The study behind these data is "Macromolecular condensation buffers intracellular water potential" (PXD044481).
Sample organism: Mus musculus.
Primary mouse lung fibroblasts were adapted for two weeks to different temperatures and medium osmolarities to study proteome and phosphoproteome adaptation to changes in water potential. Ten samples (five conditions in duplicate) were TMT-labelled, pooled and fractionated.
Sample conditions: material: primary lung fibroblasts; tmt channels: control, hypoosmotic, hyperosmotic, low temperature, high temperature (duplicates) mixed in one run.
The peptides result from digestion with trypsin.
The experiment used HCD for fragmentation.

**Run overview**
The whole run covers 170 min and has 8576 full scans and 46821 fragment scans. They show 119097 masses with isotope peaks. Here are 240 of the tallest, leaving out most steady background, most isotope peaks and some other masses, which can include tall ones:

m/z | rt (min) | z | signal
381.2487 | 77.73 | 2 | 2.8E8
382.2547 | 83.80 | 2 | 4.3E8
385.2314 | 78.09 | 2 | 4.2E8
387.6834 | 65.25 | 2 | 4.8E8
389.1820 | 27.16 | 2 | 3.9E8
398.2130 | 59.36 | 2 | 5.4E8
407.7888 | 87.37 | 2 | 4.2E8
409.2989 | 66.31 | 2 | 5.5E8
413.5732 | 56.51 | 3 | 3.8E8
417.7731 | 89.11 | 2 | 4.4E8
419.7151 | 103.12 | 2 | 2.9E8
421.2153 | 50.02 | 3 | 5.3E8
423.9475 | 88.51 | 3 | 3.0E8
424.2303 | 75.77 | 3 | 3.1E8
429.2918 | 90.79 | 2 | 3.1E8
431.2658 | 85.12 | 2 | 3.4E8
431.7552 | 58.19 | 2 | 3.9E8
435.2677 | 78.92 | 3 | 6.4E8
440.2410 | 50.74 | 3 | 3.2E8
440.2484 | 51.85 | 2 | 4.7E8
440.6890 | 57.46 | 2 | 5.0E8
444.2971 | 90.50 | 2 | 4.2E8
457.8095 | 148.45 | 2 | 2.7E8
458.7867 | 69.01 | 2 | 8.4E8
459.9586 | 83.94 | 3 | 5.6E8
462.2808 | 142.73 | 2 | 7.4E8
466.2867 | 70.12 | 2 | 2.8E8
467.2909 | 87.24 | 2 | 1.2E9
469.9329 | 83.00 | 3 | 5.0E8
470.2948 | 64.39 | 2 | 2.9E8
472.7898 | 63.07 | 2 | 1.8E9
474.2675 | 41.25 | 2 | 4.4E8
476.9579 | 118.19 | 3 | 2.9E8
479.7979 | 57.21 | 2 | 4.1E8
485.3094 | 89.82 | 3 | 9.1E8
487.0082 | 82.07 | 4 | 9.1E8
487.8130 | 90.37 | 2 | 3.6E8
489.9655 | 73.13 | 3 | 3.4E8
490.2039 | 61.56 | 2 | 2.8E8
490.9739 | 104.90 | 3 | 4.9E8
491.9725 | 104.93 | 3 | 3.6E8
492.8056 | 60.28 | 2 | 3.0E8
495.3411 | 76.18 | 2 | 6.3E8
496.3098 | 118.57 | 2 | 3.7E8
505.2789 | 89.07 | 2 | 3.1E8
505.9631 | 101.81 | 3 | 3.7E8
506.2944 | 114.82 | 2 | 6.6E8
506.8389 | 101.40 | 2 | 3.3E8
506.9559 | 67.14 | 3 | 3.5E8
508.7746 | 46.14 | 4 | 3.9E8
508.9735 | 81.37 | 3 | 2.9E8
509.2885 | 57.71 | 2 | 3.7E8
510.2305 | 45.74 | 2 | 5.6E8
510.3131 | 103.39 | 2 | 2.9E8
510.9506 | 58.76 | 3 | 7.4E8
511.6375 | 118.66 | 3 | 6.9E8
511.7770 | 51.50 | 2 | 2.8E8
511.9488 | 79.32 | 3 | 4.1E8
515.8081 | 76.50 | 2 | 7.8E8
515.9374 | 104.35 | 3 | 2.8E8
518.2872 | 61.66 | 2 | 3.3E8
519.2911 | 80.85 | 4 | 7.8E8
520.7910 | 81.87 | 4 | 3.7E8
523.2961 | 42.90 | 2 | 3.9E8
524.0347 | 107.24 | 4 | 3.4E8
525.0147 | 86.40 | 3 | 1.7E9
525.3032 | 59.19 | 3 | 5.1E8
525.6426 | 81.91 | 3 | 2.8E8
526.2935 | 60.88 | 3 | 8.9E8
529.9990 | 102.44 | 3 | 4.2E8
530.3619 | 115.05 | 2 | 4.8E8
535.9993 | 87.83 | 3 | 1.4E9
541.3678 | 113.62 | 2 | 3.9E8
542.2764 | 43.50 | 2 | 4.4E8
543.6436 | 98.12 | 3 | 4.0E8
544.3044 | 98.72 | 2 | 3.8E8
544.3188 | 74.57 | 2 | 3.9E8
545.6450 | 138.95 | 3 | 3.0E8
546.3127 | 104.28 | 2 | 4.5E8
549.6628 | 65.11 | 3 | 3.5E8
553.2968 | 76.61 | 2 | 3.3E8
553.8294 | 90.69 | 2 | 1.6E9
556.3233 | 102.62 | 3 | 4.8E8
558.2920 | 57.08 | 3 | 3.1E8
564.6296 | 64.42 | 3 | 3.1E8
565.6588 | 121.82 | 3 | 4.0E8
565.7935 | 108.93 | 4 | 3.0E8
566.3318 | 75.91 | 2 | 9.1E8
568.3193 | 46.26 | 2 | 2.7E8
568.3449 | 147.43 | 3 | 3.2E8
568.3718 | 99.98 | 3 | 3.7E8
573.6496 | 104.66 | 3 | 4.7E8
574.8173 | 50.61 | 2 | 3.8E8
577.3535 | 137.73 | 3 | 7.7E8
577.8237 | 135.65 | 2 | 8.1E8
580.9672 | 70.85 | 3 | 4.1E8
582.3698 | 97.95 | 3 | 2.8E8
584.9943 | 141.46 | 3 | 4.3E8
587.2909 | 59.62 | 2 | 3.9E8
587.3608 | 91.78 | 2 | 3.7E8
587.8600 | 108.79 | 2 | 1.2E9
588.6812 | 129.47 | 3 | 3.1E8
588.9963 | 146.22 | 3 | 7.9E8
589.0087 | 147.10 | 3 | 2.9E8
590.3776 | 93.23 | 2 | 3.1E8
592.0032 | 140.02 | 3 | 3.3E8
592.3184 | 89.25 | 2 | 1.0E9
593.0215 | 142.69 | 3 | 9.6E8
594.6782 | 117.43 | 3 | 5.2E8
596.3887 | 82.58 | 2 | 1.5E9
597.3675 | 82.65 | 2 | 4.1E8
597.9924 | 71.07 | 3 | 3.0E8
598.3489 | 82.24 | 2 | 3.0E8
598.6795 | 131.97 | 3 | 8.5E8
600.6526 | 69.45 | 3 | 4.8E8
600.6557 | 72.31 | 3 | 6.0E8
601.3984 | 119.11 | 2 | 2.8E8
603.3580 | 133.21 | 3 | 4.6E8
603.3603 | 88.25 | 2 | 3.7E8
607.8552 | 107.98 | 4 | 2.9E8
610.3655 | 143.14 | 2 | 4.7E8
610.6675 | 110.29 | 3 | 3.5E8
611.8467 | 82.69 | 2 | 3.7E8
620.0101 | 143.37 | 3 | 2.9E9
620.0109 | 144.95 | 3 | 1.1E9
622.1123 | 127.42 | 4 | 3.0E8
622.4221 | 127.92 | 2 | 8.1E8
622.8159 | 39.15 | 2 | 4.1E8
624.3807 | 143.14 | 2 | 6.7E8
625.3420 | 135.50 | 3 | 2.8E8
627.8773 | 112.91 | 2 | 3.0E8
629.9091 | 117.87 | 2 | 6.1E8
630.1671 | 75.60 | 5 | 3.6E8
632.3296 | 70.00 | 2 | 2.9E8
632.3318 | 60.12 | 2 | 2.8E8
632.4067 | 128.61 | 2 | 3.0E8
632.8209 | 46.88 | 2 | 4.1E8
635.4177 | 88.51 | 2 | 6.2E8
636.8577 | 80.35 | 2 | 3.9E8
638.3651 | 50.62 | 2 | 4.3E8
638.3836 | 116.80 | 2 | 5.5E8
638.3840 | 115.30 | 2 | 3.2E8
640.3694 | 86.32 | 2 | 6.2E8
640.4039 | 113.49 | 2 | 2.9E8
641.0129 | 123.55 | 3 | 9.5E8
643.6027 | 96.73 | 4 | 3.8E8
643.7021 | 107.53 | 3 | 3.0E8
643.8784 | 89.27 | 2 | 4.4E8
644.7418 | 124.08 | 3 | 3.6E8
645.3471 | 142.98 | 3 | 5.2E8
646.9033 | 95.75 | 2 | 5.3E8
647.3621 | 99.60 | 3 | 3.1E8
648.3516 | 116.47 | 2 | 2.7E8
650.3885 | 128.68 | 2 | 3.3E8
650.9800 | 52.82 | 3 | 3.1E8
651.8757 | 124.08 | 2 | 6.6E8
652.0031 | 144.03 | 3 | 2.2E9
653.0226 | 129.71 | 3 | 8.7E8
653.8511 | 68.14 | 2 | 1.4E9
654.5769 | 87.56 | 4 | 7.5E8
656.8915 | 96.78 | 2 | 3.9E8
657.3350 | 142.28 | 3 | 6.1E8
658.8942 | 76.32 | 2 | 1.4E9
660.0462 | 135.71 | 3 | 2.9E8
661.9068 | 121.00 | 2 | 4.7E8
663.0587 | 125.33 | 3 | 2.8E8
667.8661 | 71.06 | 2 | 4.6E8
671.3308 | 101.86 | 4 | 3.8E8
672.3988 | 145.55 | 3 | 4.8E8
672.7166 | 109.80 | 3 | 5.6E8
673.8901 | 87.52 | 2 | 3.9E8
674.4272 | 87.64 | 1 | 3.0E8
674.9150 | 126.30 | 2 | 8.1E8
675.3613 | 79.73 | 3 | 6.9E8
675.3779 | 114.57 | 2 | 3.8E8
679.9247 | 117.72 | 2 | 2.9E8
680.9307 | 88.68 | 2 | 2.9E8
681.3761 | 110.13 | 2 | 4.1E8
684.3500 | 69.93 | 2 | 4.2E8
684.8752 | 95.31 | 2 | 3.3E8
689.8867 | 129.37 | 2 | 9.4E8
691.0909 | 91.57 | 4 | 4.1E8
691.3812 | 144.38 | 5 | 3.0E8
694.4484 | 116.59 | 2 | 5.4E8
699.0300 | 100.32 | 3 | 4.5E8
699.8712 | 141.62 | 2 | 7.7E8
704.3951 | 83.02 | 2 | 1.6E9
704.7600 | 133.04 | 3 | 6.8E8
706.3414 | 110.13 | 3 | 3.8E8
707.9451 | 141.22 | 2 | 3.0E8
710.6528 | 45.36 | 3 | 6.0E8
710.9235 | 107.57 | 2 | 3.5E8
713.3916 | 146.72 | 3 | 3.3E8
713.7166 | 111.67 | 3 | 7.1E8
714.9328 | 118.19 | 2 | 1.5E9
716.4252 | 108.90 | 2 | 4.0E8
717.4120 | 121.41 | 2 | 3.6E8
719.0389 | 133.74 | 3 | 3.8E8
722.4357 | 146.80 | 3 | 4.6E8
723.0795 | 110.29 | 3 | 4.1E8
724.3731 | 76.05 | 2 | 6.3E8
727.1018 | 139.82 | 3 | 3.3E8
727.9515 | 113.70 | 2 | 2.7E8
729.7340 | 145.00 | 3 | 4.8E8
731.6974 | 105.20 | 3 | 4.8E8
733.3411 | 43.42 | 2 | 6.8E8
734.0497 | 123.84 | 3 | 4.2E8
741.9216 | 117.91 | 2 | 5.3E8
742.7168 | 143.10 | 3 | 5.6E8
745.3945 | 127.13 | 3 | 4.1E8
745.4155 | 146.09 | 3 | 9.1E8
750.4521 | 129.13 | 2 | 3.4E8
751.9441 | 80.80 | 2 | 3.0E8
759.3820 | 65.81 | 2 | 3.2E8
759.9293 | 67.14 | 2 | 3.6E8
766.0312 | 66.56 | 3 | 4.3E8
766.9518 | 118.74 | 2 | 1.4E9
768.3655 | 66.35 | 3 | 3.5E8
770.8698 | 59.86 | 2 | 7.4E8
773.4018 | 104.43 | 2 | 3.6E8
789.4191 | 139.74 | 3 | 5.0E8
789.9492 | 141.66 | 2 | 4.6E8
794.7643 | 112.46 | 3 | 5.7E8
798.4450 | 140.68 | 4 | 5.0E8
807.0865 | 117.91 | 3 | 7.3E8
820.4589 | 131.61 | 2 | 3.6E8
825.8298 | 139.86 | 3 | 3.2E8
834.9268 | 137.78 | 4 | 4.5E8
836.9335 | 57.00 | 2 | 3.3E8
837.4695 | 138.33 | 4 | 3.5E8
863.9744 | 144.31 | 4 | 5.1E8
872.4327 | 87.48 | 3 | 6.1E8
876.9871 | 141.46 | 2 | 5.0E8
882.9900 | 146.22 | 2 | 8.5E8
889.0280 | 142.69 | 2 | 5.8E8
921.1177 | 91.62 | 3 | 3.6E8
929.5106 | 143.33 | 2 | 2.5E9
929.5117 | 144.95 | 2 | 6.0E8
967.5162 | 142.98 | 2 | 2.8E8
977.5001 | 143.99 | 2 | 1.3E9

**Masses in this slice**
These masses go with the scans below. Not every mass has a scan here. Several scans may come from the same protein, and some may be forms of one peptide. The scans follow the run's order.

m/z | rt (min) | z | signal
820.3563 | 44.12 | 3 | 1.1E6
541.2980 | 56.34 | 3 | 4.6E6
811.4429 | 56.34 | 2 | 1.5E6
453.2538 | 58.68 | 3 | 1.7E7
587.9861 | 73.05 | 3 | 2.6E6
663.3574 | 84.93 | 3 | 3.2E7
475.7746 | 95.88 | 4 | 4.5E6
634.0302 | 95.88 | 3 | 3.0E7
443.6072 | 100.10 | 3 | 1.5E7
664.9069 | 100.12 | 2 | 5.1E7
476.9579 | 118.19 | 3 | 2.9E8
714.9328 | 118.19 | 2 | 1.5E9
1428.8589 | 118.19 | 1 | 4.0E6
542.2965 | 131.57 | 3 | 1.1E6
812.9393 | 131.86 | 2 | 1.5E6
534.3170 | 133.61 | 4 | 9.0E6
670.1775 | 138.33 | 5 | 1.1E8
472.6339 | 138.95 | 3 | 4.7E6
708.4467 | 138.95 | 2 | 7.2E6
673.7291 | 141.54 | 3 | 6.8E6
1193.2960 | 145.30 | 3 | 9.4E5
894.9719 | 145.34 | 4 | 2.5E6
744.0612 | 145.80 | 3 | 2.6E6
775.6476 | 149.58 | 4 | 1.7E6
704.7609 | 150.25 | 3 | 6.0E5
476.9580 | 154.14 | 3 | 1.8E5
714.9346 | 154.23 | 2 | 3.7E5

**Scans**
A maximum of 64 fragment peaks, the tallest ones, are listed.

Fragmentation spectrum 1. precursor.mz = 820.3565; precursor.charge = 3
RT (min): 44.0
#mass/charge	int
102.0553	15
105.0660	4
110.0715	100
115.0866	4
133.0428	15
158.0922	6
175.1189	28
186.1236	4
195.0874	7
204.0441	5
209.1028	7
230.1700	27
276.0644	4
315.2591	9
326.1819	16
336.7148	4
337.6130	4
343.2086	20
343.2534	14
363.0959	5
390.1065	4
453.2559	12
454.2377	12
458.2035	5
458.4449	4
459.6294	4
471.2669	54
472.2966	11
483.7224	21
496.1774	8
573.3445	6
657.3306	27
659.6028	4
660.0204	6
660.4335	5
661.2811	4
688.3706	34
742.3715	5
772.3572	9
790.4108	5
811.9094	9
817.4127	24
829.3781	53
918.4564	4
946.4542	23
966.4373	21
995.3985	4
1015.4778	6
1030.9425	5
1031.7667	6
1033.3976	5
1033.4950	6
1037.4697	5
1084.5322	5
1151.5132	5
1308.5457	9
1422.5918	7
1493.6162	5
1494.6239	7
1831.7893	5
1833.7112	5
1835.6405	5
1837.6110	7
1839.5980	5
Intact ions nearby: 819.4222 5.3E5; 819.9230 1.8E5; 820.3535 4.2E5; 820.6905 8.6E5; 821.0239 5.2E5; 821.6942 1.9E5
Rank 1: [TMT6plex]-IETDEESC[Carbamidomethyl]DNAHGDADQPAR
Reliability: near certain
Alternative assignments: none in contention
Protein: Remodeling and spacing factor 1 (Rsf1, E9PWW9)
Interpreted peaks:
110.0715 H immonium
471.2669 y(4)
829.3781 y(8)
688.3706 b(4)
175.1189 y(1)
657.3306 y(6)
230.1700 intact tag
817.4127 b(5)
946.4542 b(6)
483.7224 y(9)²⁺
966.4373 y(9)
343.2086 y(3)
326.1819 y(3)-NH3
133.0428 C(cam) immonium
102.0553 E immonium
343.2534 b(1)
453.2559 y(4)-H2O
454.2377 y(4)-NH3
472.2966 b(2)
315.2591 a(1)
1308.5457 b(9)
772.3572 y(7)
1422.5918 b(10)
195.0874 internal-HG
209.1028 internal-AH
1494.6239 b(11) iso1
158.0922 y(1)-NH3
1033.4950 b(7)
573.3445 b(3)
1015.4778 b(7)-H2O
1493.6162 b(11)
363.0959 internal-SC[Carbamidomethyl]D
1151.5132 y(11)
1037.4697 y(10)
276.0644 internal-C[Carbamidomethyl]D
390.1065 internal-C[Carbamidomethyl]DN
918.4564 a(6)

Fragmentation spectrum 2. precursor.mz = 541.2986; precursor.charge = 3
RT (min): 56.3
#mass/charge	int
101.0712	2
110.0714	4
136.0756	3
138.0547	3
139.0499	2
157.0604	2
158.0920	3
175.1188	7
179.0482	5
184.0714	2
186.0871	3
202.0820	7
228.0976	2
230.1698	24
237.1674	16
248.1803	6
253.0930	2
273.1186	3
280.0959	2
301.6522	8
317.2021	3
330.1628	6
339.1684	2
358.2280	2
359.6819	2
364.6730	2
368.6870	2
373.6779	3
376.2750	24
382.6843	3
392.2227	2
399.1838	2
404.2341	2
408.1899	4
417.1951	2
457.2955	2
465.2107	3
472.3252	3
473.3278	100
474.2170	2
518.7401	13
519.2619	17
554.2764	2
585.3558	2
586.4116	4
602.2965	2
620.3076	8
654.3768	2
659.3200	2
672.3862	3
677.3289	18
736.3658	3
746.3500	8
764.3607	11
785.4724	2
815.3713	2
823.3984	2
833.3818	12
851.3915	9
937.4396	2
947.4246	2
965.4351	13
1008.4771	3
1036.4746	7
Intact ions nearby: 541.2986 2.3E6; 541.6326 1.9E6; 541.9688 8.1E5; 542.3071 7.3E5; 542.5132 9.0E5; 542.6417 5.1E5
Rank 1: [TMT6plex]-SSDTGSSNALPK[TMT6plex]
Reliability: near certain
Alternative assignments: none in contention
Protein: Swi5-dependent recombination DNA repair protein 1 homolog (Sfr1, Q8BP27)
Interpreted peaks:
473.3278 y(2)
230.1698 intact tag
376.2750 y(1)
677.3289 b(5)
519.2619 b(3)
237.1674 y(2)²⁺
965.4351 b(8)
833.3818 b(7)-H2O
764.3607 b(6)
851.3915 b(7)
620.3076 b(4)
746.3500 b(6)-H2O
202.0820 internal-SN
1036.4746 b(9)
586.4116 y(3)
736.3658 a(6)
317.2021 b(1)
158.0920 internal-NA-CO
1008.4771 a(9)
273.1186 internal-SNA
186.0871 internal-NA
659.3200 b(5)-H2O
823.3984 a(7)
937.4396 a(8)
947.4246 b(8)-H2O
404.2341 b(2)
602.2965 b(4)-H2O
184.0714 internal-SN-H2O

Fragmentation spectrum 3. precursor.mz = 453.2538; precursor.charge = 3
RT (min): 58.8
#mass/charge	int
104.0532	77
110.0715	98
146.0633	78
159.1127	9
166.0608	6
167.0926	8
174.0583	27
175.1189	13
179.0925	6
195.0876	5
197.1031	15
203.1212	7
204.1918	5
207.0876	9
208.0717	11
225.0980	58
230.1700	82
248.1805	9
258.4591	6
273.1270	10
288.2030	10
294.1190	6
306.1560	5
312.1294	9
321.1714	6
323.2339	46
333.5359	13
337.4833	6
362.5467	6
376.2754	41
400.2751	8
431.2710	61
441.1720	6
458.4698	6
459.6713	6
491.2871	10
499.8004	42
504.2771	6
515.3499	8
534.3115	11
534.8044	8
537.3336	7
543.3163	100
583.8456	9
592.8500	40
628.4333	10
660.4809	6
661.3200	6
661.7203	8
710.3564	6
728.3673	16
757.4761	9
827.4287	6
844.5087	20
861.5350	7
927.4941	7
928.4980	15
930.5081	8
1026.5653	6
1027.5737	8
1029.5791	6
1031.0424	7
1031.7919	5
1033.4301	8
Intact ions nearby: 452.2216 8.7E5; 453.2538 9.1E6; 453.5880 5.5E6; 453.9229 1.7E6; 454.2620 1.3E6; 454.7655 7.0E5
Rank 1: [Acetyl]-MVSHSELRK[TMT6plex]
Reliability: near certain
Alternative assignments: none in contention
Protein: Phosphoserine phosphatase (Psph, Q99LS3)
Interpreted peaks:
543.3163 y(7)²⁺
110.0715 H immonium
230.1700 intact tag
146.0633 a(1)
104.0532 M immonium
431.2710 y(5)²⁺
225.0980 internal-SH
323.2339 y(3)²⁺
499.8004 y(6)²⁺
376.2754 y(1)
592.8500 y(8)²⁺
174.0583 b(1)
844.5087 y(5)-NH3
197.1031 internal-SH-CO
333.5359 y(6)³⁺
534.3115 y(7)-H2O²⁺
628.4333 y(3)-NH3
273.1270 b(2)
491.2871 y(6)-NH3²⁺
312.1294 internal-SHS
757.4761 y(4)-NH3
583.8456 y(8)-H2O²⁺
207.0876 internal-SH-H2O
515.3499 y(2)-NH3
534.8044 y(7)-NH3²⁺
861.5350 y(5)
362.5467 y(7)³⁺
441.1720 internal-SHSE
294.1190 internal-SHS-H2O

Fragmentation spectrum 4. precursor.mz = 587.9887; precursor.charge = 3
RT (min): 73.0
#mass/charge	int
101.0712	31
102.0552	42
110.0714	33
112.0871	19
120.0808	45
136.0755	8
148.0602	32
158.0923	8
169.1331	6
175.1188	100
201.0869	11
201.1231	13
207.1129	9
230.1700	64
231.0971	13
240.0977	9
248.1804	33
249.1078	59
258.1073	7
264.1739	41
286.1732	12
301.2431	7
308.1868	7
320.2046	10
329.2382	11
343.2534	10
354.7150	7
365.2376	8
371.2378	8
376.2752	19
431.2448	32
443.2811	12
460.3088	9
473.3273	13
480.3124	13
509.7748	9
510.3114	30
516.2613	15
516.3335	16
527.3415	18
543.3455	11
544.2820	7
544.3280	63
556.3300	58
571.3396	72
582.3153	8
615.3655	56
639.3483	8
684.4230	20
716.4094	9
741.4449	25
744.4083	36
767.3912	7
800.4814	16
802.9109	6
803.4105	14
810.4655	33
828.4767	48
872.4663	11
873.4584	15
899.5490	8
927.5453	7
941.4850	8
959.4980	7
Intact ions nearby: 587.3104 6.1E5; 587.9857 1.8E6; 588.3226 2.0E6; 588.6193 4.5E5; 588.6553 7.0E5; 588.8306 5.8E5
Rank 1: [TMT6plex]-GGSLAEQSFEPVRR
Reliability: near certain
Alternative assignments: none in contention
Protein: Ankyrin repeat domain-containing protein 13C (Ankrd13c, Q3UX43)
Interpreted peaks:
175.1188 y(1)
230.1700 intact tag
544.3280 b(4)
615.3655 b(5)
120.0808 F immonium
102.0552 E immonium
264.1739 y(4)²⁺
744.4083 b(6)
431.2448 b(3)
101.0712 Q immonium
510.3114 y(4)-NH3
112.0871 R-NH3 immonium
527.3415 y(4)
516.3335 a(4)
873.4584 y(7)-NH3
872.4663 b(7)
509.7748 y(8)²⁺
716.4094 a(6)
158.0923 y(1)-NH3
941.4850 b(8)-H2O
582.3153 parent-NH3³⁺
959.4980 b(8)

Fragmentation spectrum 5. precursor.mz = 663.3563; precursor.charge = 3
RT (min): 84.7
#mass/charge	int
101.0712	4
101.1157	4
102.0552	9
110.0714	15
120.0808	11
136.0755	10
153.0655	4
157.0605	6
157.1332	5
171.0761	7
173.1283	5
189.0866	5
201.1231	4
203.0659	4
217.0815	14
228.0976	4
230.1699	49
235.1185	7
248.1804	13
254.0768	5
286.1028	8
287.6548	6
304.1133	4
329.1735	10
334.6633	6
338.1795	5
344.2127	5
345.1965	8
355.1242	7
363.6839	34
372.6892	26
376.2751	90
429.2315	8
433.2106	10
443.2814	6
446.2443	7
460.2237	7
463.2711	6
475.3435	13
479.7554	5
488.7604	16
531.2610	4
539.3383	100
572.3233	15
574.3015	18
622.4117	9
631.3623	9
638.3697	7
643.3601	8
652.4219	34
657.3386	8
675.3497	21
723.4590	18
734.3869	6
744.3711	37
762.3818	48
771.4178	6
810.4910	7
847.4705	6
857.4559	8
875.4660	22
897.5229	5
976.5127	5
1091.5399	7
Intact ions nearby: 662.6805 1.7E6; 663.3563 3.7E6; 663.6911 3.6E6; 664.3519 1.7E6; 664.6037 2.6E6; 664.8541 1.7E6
Rank 1: [TMT6plex]-DTQTSITDSSAIYK[TMT6plex]
Reliability: near certain
Alternative assignments: none in contention
Protein: Signal recognition particle receptor subunit beta (Srprb, P47758)
Interpreted peaks:
539.3383 y(2)
376.2751 y(1)
230.1699 intact tag
762.3818 b(5)
744.3711 b(5)-H2O
652.4219 y(3)
875.4660 b(6)
675.3497 b(4)
723.4590 y(4)
574.3015 b(3)
217.0815 internal-TD
136.0755 Y immonium
857.4559 b(6)-H2O
286.1028 internal-TDS-H2O
657.3386 b(4)-H2O
345.1965 b(1)
171.0761 internal-TS-H2O
810.4910 y(5)
446.2443 b(2)
1091.5399 b(8)
847.4705 a(6)
734.3869 a(5)
189.0866 internal-TS
976.5127 b(7)
173.1283 internal-SI-CO
897.5229 y(6)
201.1231 internal-SI
101.0712 Q immonium
203.0659 internal-DS
304.1133 internal-TDS

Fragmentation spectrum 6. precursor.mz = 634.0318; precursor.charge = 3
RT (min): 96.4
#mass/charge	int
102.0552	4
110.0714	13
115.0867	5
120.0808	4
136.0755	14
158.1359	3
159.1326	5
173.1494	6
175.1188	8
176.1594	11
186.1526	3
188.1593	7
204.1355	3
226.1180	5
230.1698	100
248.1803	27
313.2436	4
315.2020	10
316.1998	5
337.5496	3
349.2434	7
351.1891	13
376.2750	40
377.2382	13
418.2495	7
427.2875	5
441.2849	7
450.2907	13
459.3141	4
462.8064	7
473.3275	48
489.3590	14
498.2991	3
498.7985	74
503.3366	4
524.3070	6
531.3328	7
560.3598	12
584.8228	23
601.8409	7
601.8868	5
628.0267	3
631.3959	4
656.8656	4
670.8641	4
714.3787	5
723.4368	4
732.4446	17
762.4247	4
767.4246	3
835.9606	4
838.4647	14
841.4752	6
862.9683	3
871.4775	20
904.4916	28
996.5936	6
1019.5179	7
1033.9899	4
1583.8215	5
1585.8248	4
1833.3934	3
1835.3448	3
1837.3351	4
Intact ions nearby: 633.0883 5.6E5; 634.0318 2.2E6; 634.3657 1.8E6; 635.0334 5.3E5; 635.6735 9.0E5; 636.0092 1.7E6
Rank 1: [TMT6plex]-FFK[TMT6plex]N[Deamidated]GDTASPK[TMT6plex]
Reliability: near certain
Alternative assignments: none in contention
Protein: Protein disulfide-isomerase (P4hb, P09103)
Interpreted peaks:
230.1698 intact tag
498.7985 b(4)²⁺
473.3275 y(2)
376.2750 y(1)
904.4916 y(7)
584.8228 b(6)²⁺
732.4446 y(5)
377.2382 b(1)
560.3598 y(3)
349.2434 a(1)
441.2849 b(3)²⁺
1019.5179 y(8)
996.5936 b(4)
524.3070 b(2)
714.3787 b(9)²⁺
316.1998 y(4)²⁺
670.8641 b(8)²⁺
120.0808 F immonium
762.4247 y(10)²⁺
631.3959 y(4)
628.0267 parent-H2O³⁺

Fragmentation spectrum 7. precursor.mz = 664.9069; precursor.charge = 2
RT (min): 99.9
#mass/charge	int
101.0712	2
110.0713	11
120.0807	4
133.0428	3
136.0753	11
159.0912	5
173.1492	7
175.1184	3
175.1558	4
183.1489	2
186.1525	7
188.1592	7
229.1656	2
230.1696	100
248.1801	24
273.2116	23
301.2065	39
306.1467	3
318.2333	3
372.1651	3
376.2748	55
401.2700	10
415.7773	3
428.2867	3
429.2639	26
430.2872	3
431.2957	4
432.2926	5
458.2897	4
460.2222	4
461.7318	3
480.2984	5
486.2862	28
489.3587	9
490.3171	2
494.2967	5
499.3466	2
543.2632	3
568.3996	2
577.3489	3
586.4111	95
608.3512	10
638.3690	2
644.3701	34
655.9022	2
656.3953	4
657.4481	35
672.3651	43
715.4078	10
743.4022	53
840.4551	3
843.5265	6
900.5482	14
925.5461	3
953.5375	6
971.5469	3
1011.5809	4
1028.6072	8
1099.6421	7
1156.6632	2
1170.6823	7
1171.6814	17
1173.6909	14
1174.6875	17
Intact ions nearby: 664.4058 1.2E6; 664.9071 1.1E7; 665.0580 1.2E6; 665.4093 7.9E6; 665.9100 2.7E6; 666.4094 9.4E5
Rank 1: [TMT6plex]-AQGWAPLK[TMT6plex]
Reliability: near certain
Alternative assignments: none in contention
Protein: Copine-1 (Cpne1, Q8C166)
Interpreted peaks:
230.1696 intact tag
586.4111 y(3)
376.2748 y(1)
743.4022 b(5)
672.3651 b(4)
301.2065 b(1)
657.4481 y(4)
644.3701 a(4)
486.2862 b(3)
429.2639 b(2)
273.2116 a(1)
900.5482 y(6)
401.2700 a(2)
715.4078 a(5)
489.3587 y(2)
1028.6072 y(7)
953.5375 b(7)
843.5265 y(5)
159.0912 W immonium
1011.5809 y(7)-NH3
656.3953 parent-NH3²⁺
458.2897 a(3)
840.4551 b(6)
372.1651 internal-QGW
925.5461 a(7)
101.0712 Q immonium
655.9022 parent-H2O²⁺
568.3996 y(3)-H2O

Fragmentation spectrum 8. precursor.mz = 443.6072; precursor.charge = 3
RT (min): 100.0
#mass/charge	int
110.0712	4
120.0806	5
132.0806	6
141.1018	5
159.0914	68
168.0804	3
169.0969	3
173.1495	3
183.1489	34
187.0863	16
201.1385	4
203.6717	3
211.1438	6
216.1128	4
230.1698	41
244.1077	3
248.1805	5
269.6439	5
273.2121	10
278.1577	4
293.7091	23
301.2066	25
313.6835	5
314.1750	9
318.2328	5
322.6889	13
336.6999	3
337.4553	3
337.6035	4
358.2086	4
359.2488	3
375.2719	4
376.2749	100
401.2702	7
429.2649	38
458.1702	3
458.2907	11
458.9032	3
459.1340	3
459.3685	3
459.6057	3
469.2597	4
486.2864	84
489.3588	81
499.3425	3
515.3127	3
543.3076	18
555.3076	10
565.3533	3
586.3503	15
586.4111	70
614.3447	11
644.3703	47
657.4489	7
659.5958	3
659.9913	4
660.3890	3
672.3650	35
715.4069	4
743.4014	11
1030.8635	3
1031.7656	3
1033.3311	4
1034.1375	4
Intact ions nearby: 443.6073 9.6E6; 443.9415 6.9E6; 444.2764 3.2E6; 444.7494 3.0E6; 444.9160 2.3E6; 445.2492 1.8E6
The same neutral mass as scan 7, in a different charge state and at about the same time. Recurring here: that scan's b(2), b(3), b(4), b(5), y(1), y(2), y(3) and y(4).
Rank 1: [TMT6plex]-AQGWAPLK[TMT6plex]
Reliability: near certain
Alternative assignments: none in contention
Protein: Copine-1 (Cpne1, Q8C166)
Interpreted peaks:
376.2749 y(1)
486.2864 b(3)
489.3588 y(2)
586.4111 y(3)
159.0914 W immonium
644.3703 a(4)
230.1698 intact tag
429.2649 b(2)
672.3650 b(4)
183.1489 internal-PL-CO
301.2066 b(1)
293.7091 y(3)²⁺
743.4014 b(5)
458.2907 a(3)
273.2121 a(1)
401.2702 a(2)
657.4489 y(4)
211.1438 internal-PL
141.1018 internal-AP-CO
715.4069 a(5)
216.1128 internal-GW-CO
469.2597 b(3)-NH3
244.1077 internal-GW
359.2488 y(1)-NH3
169.0969 internal-AP

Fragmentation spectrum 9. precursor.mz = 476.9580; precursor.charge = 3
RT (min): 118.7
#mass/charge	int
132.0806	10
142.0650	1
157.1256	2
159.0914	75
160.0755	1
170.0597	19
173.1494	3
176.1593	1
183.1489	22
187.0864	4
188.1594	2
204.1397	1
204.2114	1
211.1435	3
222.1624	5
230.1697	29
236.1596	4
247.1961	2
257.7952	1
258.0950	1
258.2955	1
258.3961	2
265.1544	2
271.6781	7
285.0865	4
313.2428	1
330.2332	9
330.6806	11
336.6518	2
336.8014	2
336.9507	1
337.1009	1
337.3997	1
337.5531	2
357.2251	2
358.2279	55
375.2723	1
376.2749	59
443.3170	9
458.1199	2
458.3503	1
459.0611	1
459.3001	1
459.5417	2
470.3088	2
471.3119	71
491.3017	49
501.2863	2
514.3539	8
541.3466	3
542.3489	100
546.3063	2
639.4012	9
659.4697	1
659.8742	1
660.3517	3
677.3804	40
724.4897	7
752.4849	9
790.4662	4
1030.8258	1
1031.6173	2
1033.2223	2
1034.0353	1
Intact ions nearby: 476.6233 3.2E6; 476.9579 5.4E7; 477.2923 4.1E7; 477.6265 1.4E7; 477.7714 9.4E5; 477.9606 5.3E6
Rank 1: [TMT6plex]-QLAPIWDK[TMT6plex]
Reliability: near certain
Alternative assignments: none in contention
Protein: Protein disulfide-isomerase (P4hb, P09103)
Interpreted peaks:
542.3489 b(3)
159.0914 W immonium
471.3119 b(2)
376.2749 y(1)
358.2279 b(1)
491.3017 y(2)
677.3804 y(3)
230.1697 intact tag
183.1489 internal-PI-CO
330.6806 y(3)-NH3²⁺
639.4012 b(4)
330.2332 a(1)
443.3170 a(2)
752.4849 b(5)
514.3539 a(3)
724.4897 a(5)
790.4662 y(4)
211.1435 internal-PI
660.3517 y(3)-NH3

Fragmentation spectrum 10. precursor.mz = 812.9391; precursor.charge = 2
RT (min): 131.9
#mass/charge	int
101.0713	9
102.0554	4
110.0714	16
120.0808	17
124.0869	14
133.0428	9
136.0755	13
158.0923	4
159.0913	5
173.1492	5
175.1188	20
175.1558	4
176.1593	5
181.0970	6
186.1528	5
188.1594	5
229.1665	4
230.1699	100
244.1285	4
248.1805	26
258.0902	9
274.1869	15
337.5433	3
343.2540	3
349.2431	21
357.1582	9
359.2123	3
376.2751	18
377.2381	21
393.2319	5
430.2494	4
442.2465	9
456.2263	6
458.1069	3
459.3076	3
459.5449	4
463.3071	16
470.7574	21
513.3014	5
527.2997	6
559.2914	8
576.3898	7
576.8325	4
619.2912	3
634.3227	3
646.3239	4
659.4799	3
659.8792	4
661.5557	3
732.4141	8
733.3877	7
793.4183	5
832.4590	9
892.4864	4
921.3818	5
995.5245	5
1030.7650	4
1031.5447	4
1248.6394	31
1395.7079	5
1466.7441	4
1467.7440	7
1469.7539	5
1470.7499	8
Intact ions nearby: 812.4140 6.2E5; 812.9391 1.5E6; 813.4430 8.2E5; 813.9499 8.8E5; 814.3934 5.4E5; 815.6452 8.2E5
Rank 1: [TMT6plex]-FPC[Carbamidomethyl]VVYINEVR
Reliability: near certain
Alternative assignments: none in contention
Protein: Protein virilizer homolog (Virma, A2AIV2)
Interpreted peaks:
230.1699 intact tag
1248.6394 y(10)
349.2431 a(1)
377.2381 b(1)
175.1188 y(1)
120.0808 F immonium
274.1869 y(2)
136.0755 Y immonium
133.0428 C(cam) immonium
832.4590 b(5)
357.1582 internal-PC[Carbamidomethyl]V
733.3877 b(4)
456.2263 internal-PC[Carbamidomethyl]VV
995.5245 b(6)
793.4183 y(6)
102.0554 E immonium
158.0923 y(1)-NH3
892.4864 y(7)
634.3227 b(3)
619.2912 internal-PC[Carbamidomethyl]VVY

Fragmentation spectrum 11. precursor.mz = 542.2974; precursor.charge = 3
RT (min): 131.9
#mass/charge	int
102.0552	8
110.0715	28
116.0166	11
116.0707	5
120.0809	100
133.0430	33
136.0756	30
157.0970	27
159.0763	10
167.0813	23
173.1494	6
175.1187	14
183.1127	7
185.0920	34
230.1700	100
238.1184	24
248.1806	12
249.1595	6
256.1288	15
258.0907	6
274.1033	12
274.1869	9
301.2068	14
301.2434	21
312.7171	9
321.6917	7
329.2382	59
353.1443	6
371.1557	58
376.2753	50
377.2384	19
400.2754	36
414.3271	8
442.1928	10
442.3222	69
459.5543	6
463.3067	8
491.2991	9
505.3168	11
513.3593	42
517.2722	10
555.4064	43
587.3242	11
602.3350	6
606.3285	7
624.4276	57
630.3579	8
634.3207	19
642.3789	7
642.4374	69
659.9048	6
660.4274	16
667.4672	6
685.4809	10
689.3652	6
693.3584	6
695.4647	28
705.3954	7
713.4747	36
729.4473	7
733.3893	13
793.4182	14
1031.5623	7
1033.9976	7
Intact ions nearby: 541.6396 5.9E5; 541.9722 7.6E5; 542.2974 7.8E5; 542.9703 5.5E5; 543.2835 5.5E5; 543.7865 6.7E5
The same neutral mass as scan 10, in a different charge state and at about the same time. Recurring here: scan 10's b(1), b(3), b(4), y(1), y(2) and y(6).
Rank 1: [TMT6plex]-FPC[Carbamidomethyl]VVYINEVR
Reliability: near certain
Alternative assignments: none in contention
Protein: Protein virilizer homolog (Virma, A2AIV2)
Interpreted peaks:
230.1700 intact tag
120.0809 F immonium
133.0430 C(cam) immonium
136.0756 Y immonium
377.2384 b(1)
634.3207 b(3)
793.4182 y(6)
175.1187 y(1)
733.3893 b(4)
517.2722 y(4)
274.1869 y(2)
630.3579 y(5)
102.0552 E immonium
705.3954 a(4)
606.3285 a(3)

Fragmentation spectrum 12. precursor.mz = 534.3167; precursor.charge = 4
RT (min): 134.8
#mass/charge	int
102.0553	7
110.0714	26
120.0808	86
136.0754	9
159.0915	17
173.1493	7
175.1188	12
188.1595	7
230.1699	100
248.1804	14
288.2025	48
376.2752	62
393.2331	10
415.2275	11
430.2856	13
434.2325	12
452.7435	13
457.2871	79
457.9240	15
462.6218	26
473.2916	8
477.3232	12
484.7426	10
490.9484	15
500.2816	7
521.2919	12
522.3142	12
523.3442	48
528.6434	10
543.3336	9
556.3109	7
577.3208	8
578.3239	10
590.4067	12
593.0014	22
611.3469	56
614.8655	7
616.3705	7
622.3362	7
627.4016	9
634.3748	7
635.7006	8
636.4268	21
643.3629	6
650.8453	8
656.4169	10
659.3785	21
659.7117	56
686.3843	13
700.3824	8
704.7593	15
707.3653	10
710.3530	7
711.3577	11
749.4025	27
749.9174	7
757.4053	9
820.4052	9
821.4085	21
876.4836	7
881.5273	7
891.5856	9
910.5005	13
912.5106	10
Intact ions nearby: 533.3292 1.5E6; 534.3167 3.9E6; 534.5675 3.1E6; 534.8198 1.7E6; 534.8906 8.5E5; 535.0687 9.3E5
Rank 1: [TMT6plex]-YQLDK[TMT6plex]DGVVLFK[TMT6plex] + a sodium ion in place of a proton (+21.982 Da) (site open)
Reliability: very likely
Alternative assignments: none in contention
Protein: Protein disulfide-isomerase (P4hb, P09103)
Interpreted peaks:
230.1699 intact tag
120.0808 F immonium
376.2752 y(1)
523.3442 y(2)
749.4025 b(4)
462.6218 y(8)³⁺
636.4268 y(3)
521.2919 b(2)
393.2331 b(1)
136.0754 Y immonium
891.5856 y(6)
700.3824 b(8)²⁺
650.8453 b(7)²⁺
616.3705 b(3)-H2O
634.3748 b(3)
749.9174 b(9)²⁺
622.3362 b(6)²⁺

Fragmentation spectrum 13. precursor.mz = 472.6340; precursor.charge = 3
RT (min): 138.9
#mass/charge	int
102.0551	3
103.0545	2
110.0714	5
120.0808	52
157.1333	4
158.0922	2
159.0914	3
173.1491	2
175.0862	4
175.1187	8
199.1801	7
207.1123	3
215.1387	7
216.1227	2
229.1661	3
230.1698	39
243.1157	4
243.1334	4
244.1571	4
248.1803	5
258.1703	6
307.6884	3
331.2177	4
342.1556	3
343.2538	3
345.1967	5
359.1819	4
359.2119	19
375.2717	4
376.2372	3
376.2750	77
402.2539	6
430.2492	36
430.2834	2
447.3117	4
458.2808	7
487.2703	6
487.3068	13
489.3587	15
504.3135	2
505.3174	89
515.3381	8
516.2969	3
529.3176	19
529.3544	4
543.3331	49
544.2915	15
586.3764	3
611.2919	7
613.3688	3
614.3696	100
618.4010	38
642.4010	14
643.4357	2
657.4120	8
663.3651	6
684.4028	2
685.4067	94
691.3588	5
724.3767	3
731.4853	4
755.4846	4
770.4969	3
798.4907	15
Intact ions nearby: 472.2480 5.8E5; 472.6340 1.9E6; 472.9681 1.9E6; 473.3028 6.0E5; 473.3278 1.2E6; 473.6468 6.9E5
Rank 1: [TMT6plex]-EAIAALLEK[TMT6plex]
Reliability: near certain
Alternative assignments: none in contention
Protein: Unconventional myosin-IXb (Myo9b, Q9QY06)
Interpreted peaks:
614.3696 b(4)
685.4067 b(5)
505.3174 y(2)
376.2750 y(1)
543.3331 b(3)
230.1698 intact tag
618.4010 y(3)
430.2492 b(2)
359.2119 b(1)
798.4907 b(6)
487.3068 y(2)-H2O
515.3381 a(3)
657.4120 a(5)
215.1387 internal-LE-CO
402.2539 a(2)
331.2177 a(1)
731.4853 y(4)
244.1571 y(2)-H2O²⁺
243.1334 internal-LE
586.3764 a(4)
770.4969 a(6)
102.0551 E immonium

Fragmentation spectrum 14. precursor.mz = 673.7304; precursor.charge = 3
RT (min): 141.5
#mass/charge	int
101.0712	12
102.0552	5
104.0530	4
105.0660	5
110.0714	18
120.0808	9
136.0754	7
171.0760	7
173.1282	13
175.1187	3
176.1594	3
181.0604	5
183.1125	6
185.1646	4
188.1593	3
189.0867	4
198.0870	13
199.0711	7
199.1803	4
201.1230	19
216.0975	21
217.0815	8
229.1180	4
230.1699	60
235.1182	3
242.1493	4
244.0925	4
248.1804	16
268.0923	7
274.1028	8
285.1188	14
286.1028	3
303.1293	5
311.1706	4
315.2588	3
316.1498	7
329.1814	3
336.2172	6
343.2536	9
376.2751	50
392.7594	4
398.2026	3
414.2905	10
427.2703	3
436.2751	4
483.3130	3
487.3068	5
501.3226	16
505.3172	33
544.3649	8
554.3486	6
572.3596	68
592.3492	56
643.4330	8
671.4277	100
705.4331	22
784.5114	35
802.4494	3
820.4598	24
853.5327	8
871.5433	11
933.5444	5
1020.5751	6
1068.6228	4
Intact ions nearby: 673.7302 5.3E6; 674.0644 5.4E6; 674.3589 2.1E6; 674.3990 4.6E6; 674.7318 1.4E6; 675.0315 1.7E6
Rank 1: [TMT6plex]-LASAVLSQSLDLSEK[TMT6plex]
Reliability: near certain
Alternative assignments: none in contention
Protein: Unconventional myosin-IXb (Myo9b, Q9QY06)
Interpreted peaks:
671.4277 b(5)
572.3596 b(4)
230.1699 intact tag
592.3492 y(3)
376.2751 y(1)
784.5114 b(6)
505.3172 y(2)
820.4598 y(5)
705.4331 y(4)
216.0975 internal-SQ
201.1230 internal-LS
501.3226 b(3)
285.1188 internal-SQS-H2O
198.0870 internal-SQ-H2O
173.1282 internal-LS-CO
101.0712 Q immonium
871.5433 b(7)
414.2905 b(2)
343.2536 b(1)
217.0815 internal-SE
643.4330 a(5)
853.5327 b(7)-H2O
544.3649 a(4)
316.1498 internal-SLD
199.0711 internal-SE-H2O
183.1125 internal-LS-H2O
554.3486 b(4)-H2O
1020.5751 y(7)
303.1293 internal-SQS
487.3068 y(2)-H2O
933.5444 y(6)
102.0552 E immonium
1068.6228 b(9)-H2O
229.1180 internal-LD
189.0867 internal-SE-CO
311.1706 internal-LSQ-H2O
329.1814 internal-LSQ
315.2588 a(1)
483.3130 b(3)-H2O
802.4494 y(5)-H2O

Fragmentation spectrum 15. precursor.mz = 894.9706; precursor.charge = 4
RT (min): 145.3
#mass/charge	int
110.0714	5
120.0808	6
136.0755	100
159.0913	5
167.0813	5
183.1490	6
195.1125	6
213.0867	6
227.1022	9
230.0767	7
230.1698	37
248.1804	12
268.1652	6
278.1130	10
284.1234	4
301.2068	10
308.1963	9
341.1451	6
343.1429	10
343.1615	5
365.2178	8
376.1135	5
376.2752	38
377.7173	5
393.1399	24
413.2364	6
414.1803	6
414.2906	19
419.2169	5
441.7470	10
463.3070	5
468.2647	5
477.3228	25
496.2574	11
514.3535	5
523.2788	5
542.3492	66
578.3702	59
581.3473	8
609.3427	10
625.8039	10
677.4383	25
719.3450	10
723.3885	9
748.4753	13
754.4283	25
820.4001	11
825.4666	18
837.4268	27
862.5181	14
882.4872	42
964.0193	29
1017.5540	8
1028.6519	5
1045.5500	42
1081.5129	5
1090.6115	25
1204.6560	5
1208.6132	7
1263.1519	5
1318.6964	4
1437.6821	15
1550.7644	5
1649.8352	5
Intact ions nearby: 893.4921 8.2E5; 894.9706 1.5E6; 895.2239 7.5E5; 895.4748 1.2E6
Rank 1: [TMT6plex]-AIQPDAGYYNDLVPPIGMLNNPMNAVTTK[TMT6plex] isolated at M+1
Reliability: near certain
Alternative assignments: none in contention
Protein: pre-mRNA 3' end processing protein WDR33 (Wdr33, Q8K4P0)
Interpreted peaks:
136.0755 Y immonium
542.3492 b(3)
578.3702 y(3)
882.4872 b(7)
1045.5500 b(8)
376.2752 y(1)
230.1698 intact tag
964.0193 y(16)²⁺
754.4283 b(5)
477.3228 y(2)
1090.6115 y(8)
677.4383 y(4)
393.1399 internal-YND
414.2906 b(2)
825.4666 b(6)
1437.6821 b(11)
862.5181 y(6)
748.4753 y(5)
496.2574 internal-PPIGM
301.2068 b(1)
609.3427 internal-PPIGML
343.1429 internal-NPM
278.1130 internal-YN
308.1963 internal-PPI
1017.5540 a(8)
365.2178 internal-PPIG
230.0767 internal-ND
1208.6132 b(9)
414.1803 internal-PMNA
341.1451 internal-QPD
268.1652 internal-PIG
213.0867 internal-PD
195.1125 internal-PP
1550.7644 b(12)
514.3535 a(3)
1204.6560 y(9)
1649.8352 b(13)
343.1615 internal-NDL
284.1234 internal-PDA
1318.6964 y(10)

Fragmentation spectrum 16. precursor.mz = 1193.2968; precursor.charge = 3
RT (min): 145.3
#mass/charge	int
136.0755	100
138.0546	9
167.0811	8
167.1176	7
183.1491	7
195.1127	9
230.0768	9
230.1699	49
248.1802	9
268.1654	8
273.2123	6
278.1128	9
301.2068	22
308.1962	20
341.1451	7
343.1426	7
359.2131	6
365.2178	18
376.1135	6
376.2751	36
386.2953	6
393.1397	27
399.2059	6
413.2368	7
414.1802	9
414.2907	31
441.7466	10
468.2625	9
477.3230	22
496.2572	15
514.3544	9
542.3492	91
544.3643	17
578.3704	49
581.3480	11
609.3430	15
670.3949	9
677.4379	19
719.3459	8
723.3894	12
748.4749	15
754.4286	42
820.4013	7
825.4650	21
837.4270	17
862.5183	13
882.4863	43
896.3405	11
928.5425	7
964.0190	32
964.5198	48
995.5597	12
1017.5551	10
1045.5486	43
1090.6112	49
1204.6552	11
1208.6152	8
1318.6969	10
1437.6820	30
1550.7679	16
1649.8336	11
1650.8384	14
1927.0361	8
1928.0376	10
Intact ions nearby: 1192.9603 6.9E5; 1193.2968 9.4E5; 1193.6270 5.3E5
Rank 1: [TMT6plex]-AIQPDAGYYNDLVPPIGMLNNPMNAVTTK[TMT6plex] isolated at M+2
Reliability: near certain
Alternative assignments: none in contention
Protein: pre-mRNA 3' end processing protein WDR33 (Wdr33, Q8K4P0)
Interpreted peaks:
136.0755 Y immonium
542.3492 b(3)
1090.6112 y(8)
578.3704 y(3)
230.1699 intact tag
964.5198 y(16)²⁺ iso1
882.4863 b(7)
1045.5486 b(8)
754.4286 b(5)
376.2751 y(1)
964.0190 y(16)²⁺
414.2907 b(2)
1437.6820 b(11)
393.1397 internal-YND
477.3230 y(2)
301.2068 b(1)
825.4650 b(6)
308.1962 internal-PPI
677.4379 y(4)
365.2178 internal-PPIG
1550.7679 b(12)
496.2572 internal-PPIGM
748.4749 y(5)
609.3430 internal-PPIGML
1650.8384 b(13) iso1
862.5183 y(6)
1204.6552 y(9)
1649.8336 b(13)
1318.6969 y(10)
1928.0376 y(16) iso1
1017.5551 a(8)
414.1802 internal-PMNA
278.1128 internal-YN
514.3544 a(3)
230.0768 internal-ND
195.1127 internal-PP
268.1654 internal-PIG
1208.6152 b(9)
1927.0361 y(16)
343.1426 internal-NPM
167.1176 internal-PP-CO
341.1451 internal-QPD
386.2953 a(2)
273.2123 a(1)
399.2059 internal-PIGM

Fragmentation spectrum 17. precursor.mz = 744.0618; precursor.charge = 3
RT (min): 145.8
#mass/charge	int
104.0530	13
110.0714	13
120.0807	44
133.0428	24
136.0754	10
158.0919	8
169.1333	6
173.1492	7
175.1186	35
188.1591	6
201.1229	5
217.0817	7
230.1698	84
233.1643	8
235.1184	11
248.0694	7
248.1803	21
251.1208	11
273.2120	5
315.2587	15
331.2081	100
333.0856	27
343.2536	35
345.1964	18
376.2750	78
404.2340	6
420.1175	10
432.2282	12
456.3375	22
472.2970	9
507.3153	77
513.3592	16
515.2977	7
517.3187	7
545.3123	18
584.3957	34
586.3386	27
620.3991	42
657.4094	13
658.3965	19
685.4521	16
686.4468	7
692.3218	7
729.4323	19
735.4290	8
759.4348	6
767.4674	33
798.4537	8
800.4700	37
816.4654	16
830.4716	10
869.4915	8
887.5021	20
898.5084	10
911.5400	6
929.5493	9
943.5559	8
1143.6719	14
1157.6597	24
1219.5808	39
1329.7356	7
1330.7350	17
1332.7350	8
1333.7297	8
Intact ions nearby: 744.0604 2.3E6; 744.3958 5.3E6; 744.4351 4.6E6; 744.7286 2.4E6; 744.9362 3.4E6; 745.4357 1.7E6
Rank 1: [TMT6plex]-IIGATDSC[Carbamidomethyl]GDLMFLMK[TMT6plex]
Reliability: near certain
Alternative assignments: none in contention
Protein: Chromobox protein homolog 5 (Cbx5, Q61686)
Interpreted peaks:
230.1698 intact tag
376.2750 y(1)
507.3153 y(2)
120.0807 F immonium
620.3991 y(3)
1219.5808 b(10)
800.4700 b(6)
343.2536 b(1)
584.3957 b(4)
767.4674 y(4)
333.0856 internal-C[Carbamidomethyl]GD
133.0428 C(cam) immonium
456.3375 b(2)
887.5021 b(7)
513.3592 b(3)
315.2587 a(1)
104.0530 M immonium
420.1175 internal-DSC[Carbamidomethyl]G
898.5084 y(5)
869.4915 b(7)-H2O
217.0817 internal-TD
248.0694 internal-SC[Carbamidomethyl]
Further peaks fit a co-eluting peptide: [TMT6plex]-DSLLASLLDGVR, charge 2, m/z 744.43; its peaks: y(1) 175.1186, y(3) 331.2081, b(2) 432.2282, b(3) 545.3123, b(4) 658.3965, b(5) 729.4323, y(7) 759.4348, b(6) 816.4654, y(8) 830.4716, b(7) 929.5493, y(9) 943.5559, y(11) 1143.6719, b(9) 1157.6597

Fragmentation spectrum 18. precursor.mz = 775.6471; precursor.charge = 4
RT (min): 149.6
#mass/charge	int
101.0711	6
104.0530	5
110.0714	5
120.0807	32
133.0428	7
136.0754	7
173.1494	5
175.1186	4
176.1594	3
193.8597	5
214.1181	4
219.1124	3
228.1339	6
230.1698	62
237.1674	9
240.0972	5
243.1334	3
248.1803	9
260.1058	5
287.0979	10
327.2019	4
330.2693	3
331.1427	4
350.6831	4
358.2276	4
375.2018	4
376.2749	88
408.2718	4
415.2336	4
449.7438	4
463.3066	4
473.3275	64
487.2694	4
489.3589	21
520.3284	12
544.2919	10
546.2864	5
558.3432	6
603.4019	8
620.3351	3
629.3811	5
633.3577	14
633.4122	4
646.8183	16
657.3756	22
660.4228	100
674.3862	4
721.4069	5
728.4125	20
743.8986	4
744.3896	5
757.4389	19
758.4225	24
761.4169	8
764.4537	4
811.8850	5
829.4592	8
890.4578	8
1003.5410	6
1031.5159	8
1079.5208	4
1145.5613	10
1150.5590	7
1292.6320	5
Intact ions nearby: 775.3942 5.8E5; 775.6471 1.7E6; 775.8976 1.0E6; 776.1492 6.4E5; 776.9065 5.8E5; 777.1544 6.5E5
Rank 1: [TMT6plex]-QEGIATSDNFMQAFLNVLEQC[Carbamidomethyl]PK[TMT6plex] isolated at M+1
Reliability: very likely
Alternative assignments: none in contention
Protein: Eukaryotic translation initiation factor 4 gamma 2 (Eif4g2, Q62448)
Interpreted peaks:
376.2749 y(1)
473.3275 y(2)
230.1698 intact tag
120.0807 F immonium
657.3756 b(4)
728.4125 b(5)
633.3577 y(3)
1145.5613 b(9)
544.2919 b(3)
237.1674 y(2)²⁺
1031.5159 b(8)
829.4592 b(6)
890.4578 y(5)
761.4169 y(4)
133.0428 C(cam) immonium
1003.5410 y(6)
101.0711 Q immonium
228.1339 internal-LN
629.3811 a(4)
104.0530 M immonium
260.1058 internal-MQ
1292.6320 b(10)
744.3896 y(4)-NH3
327.2019 internal-LNV
487.2694 b(2)
331.1427 internal-MQA
375.2018 internal-FLN
214.1181 internal-NV
358.2276 b(1)
243.1334 internal-LE
219.1124 internal-AF

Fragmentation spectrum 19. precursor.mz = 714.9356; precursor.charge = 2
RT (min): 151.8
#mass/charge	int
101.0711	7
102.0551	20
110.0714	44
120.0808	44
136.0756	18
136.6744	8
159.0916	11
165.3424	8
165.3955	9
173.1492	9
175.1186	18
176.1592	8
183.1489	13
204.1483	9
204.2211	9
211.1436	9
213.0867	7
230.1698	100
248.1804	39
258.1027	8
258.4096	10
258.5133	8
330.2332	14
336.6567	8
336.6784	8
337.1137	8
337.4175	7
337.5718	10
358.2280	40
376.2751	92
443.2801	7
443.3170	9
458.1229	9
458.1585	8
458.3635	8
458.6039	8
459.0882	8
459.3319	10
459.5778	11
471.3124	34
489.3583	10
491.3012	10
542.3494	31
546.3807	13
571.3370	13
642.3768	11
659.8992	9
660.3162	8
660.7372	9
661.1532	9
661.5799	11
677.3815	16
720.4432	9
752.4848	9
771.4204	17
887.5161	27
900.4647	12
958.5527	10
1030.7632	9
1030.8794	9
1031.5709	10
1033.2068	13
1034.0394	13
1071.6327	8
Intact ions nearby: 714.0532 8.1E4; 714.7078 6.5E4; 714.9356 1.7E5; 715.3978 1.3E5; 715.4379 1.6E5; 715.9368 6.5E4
Same neutral mass as scan 9, at another charge, but 33 min later. Recurring here: scan 9's b(1), b(2), b(3), b(5), y(1), y(2) and y(3).
Rank 1: [TMT6plex]-QLAPIWDK[TMT6plex]
Reliability: near certain
Alternative assignments: none in contention
Protein: Protein disulfide-isomerase (P4hb, P09103)
Interpreted peaks:
230.1698 intact tag
376.2751 y(1)
358.2280 b(1)
471.3124 b(2)
542.3494 b(3)
887.5161 y(5)
677.3815 y(3)
330.2332 a(1)
159.0916 W immonium
958.5527 y(6)
491.3012 y(2)
752.4848 b(5)
443.3170 a(2)
1071.6327 y(7)
101.0711 Q immonium

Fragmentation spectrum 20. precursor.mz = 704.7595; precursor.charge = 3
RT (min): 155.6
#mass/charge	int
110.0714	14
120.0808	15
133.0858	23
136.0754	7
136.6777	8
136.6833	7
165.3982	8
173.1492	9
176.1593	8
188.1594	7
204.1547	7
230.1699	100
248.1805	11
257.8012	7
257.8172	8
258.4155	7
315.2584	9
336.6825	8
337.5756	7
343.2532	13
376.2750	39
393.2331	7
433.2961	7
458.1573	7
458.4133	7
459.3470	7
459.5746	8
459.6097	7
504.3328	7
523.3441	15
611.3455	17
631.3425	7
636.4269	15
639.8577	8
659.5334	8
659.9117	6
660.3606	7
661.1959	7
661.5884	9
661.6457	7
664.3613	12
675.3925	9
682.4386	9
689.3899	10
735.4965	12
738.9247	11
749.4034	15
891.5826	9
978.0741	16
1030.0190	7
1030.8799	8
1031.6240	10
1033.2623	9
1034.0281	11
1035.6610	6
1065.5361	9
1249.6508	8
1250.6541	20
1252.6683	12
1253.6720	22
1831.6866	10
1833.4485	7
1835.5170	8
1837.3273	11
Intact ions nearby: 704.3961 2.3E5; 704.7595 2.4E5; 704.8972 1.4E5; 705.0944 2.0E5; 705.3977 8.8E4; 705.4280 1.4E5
Compared with scan 12, this peptide measures about 21.98 Da lighter. Recurring here: that scan's b(1), b(4), y(1), y(2), y(3) and y(6). Moved by the same mass, divided by the ion's charge: that scan's b(6)²⁺ to 611.3455, b(7)²⁺ to 639.8577, b(8)²⁺ to 689.3899, b(9)²⁺ to 738.9247.
Rank 1: [TMT6plex]-YQLDK[TMT6plex]DGVVLFK[TMT6plex]
Reliability: near certain
Alternative assignments: none in contention
Protein: Protein disulfide-isomerase (P4hb, P09103)
Interpreted peaks:
230.1699 intact tag
376.2750 y(1)
611.3455 b(6)²⁺
120.0808 F immonium
523.3441 y(2)
636.4269 y(3)
749.4034 b(4)
735.4965 y(4)
738.9247 b(9)²⁺
689.3899 b(8)²⁺
891.5826 y(6)
682.4386 y(8)²⁺
639.8577 b(7)²⁺
631.3425 b(7)-NH3²⁺
136.0754 Y immonium
393.2331 b(1)

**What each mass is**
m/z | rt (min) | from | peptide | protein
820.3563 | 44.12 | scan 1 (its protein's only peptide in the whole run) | [TMT6plex]-IETDEESC[Carbamidomethyl]DNAHGDADQPAR | Rsf1 (rests on one peptide)
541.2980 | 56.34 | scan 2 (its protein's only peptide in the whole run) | [TMT6plex]-SSDTGSSNALPK[TMT6plex] | Sfr1 (rests on one peptide)
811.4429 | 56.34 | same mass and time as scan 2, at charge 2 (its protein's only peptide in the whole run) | [TMT6plex]-SSDTGSSNALPK[TMT6plex] | Sfr1 (rests on one peptide)
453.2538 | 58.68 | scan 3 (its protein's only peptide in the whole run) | [Acetyl]-MVSHSELRK[TMT6plex] | Psph (rests on one peptide)
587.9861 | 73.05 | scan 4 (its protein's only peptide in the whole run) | [TMT6plex]-GGSLAEQSFEPVRR | Ankrd13c (rests on one peptide)
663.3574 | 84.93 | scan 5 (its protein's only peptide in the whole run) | [TMT6plex]-DTQTSITDSSAIYK[TMT6plex] | Srprb (rests on one peptide)
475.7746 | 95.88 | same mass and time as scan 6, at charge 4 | [TMT6plex]-FFK[TMT6plex]N[Deamidated]GDTASPK[TMT6plex] | P4hb
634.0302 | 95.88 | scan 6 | [TMT6plex]-FFK[TMT6plex]N[Deamidated]GDTASPK[TMT6plex] | P4hb
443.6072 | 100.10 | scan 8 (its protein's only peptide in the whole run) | [TMT6plex]-AQGWAPLK[TMT6plex] | Cpne1 (rests on one peptide)
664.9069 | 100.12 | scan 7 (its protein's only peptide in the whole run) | [TMT6plex]-AQGWAPLK[TMT6plex] | Cpne1 (rests on one peptide)
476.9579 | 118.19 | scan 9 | [TMT6plex]-QLAPIWDK[TMT6plex] | P4hb
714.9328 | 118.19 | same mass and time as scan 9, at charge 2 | [TMT6plex]-QLAPIWDK[TMT6plex] | P4hb
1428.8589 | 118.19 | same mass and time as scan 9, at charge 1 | [TMT6plex]-QLAPIWDK[TMT6plex] | P4hb
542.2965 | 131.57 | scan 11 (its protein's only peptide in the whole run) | [TMT6plex]-FPC[Carbamidomethyl]VVYINEVR | Virma (rests on one peptide)
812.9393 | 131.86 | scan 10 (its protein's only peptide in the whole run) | [TMT6plex]-FPC[Carbamidomethyl]VVYINEVR | Virma (rests on one peptide)
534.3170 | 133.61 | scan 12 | [TMT6plex]-YQLDK[TMT6plex]DGVVLFK[TMT6plex], carrying a sodium ion in place of a proton (+21.982 Da) at an undetermined site | P4hb
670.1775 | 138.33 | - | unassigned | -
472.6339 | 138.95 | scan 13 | [TMT6plex]-EAIAALLEK[TMT6plex] | Myo9b
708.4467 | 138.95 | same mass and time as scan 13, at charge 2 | [TMT6plex]-EAIAALLEK[TMT6plex] | Myo9b
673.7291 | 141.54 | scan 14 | [TMT6plex]-LASAVLSQSLDLSEK[TMT6plex] | Myo9b
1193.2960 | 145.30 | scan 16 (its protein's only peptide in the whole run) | [TMT6plex]-AIQPDAGYYNDLVPPIGMLNNPMNAVTTK[TMT6plex] isolated at M+2 | Wdr33 (rests on one peptide)
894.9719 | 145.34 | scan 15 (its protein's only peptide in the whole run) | [TMT6plex]-AIQPDAGYYNDLVPPIGMLNNPMNAVTTK[TMT6plex] isolated at M+1 | Wdr33 (rests on one peptide)
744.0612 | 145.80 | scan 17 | [TMT6plex]-IIGATDSC[Carbamidomethyl]GDLMFLMK[TMT6plex] | Cbx5
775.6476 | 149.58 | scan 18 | [TMT6plex]-QEGIATSDNFMQAFLNVLEQC[Carbamidomethyl]PK[TMT6plex] isolated at M+1 | Eif4g2
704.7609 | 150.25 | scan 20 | [TMT6plex]-YQLDK[TMT6plex]DGVVLFK[TMT6plex] | P4hb
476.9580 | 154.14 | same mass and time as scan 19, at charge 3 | [TMT6plex]-QLAPIWDK[TMT6plex] | P4hb
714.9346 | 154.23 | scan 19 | [TMT6plex]-QLAPIWDK[TMT6plex] | P4hb

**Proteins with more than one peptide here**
- Scans 6, 9, 12, 19 and 20: 3 peptides of Protein disulfide-isomerase (P4hb, P09103). These scans cover residues 106-116, 198-209 and 404-411 of its 509 residues.
- Scans 13 and 14: 2 peptides of Unconventional myosin-IXb (Myo9b, Q9QY06). These scans cover residues 915-923 and 1294-1308 of its 2114 residues.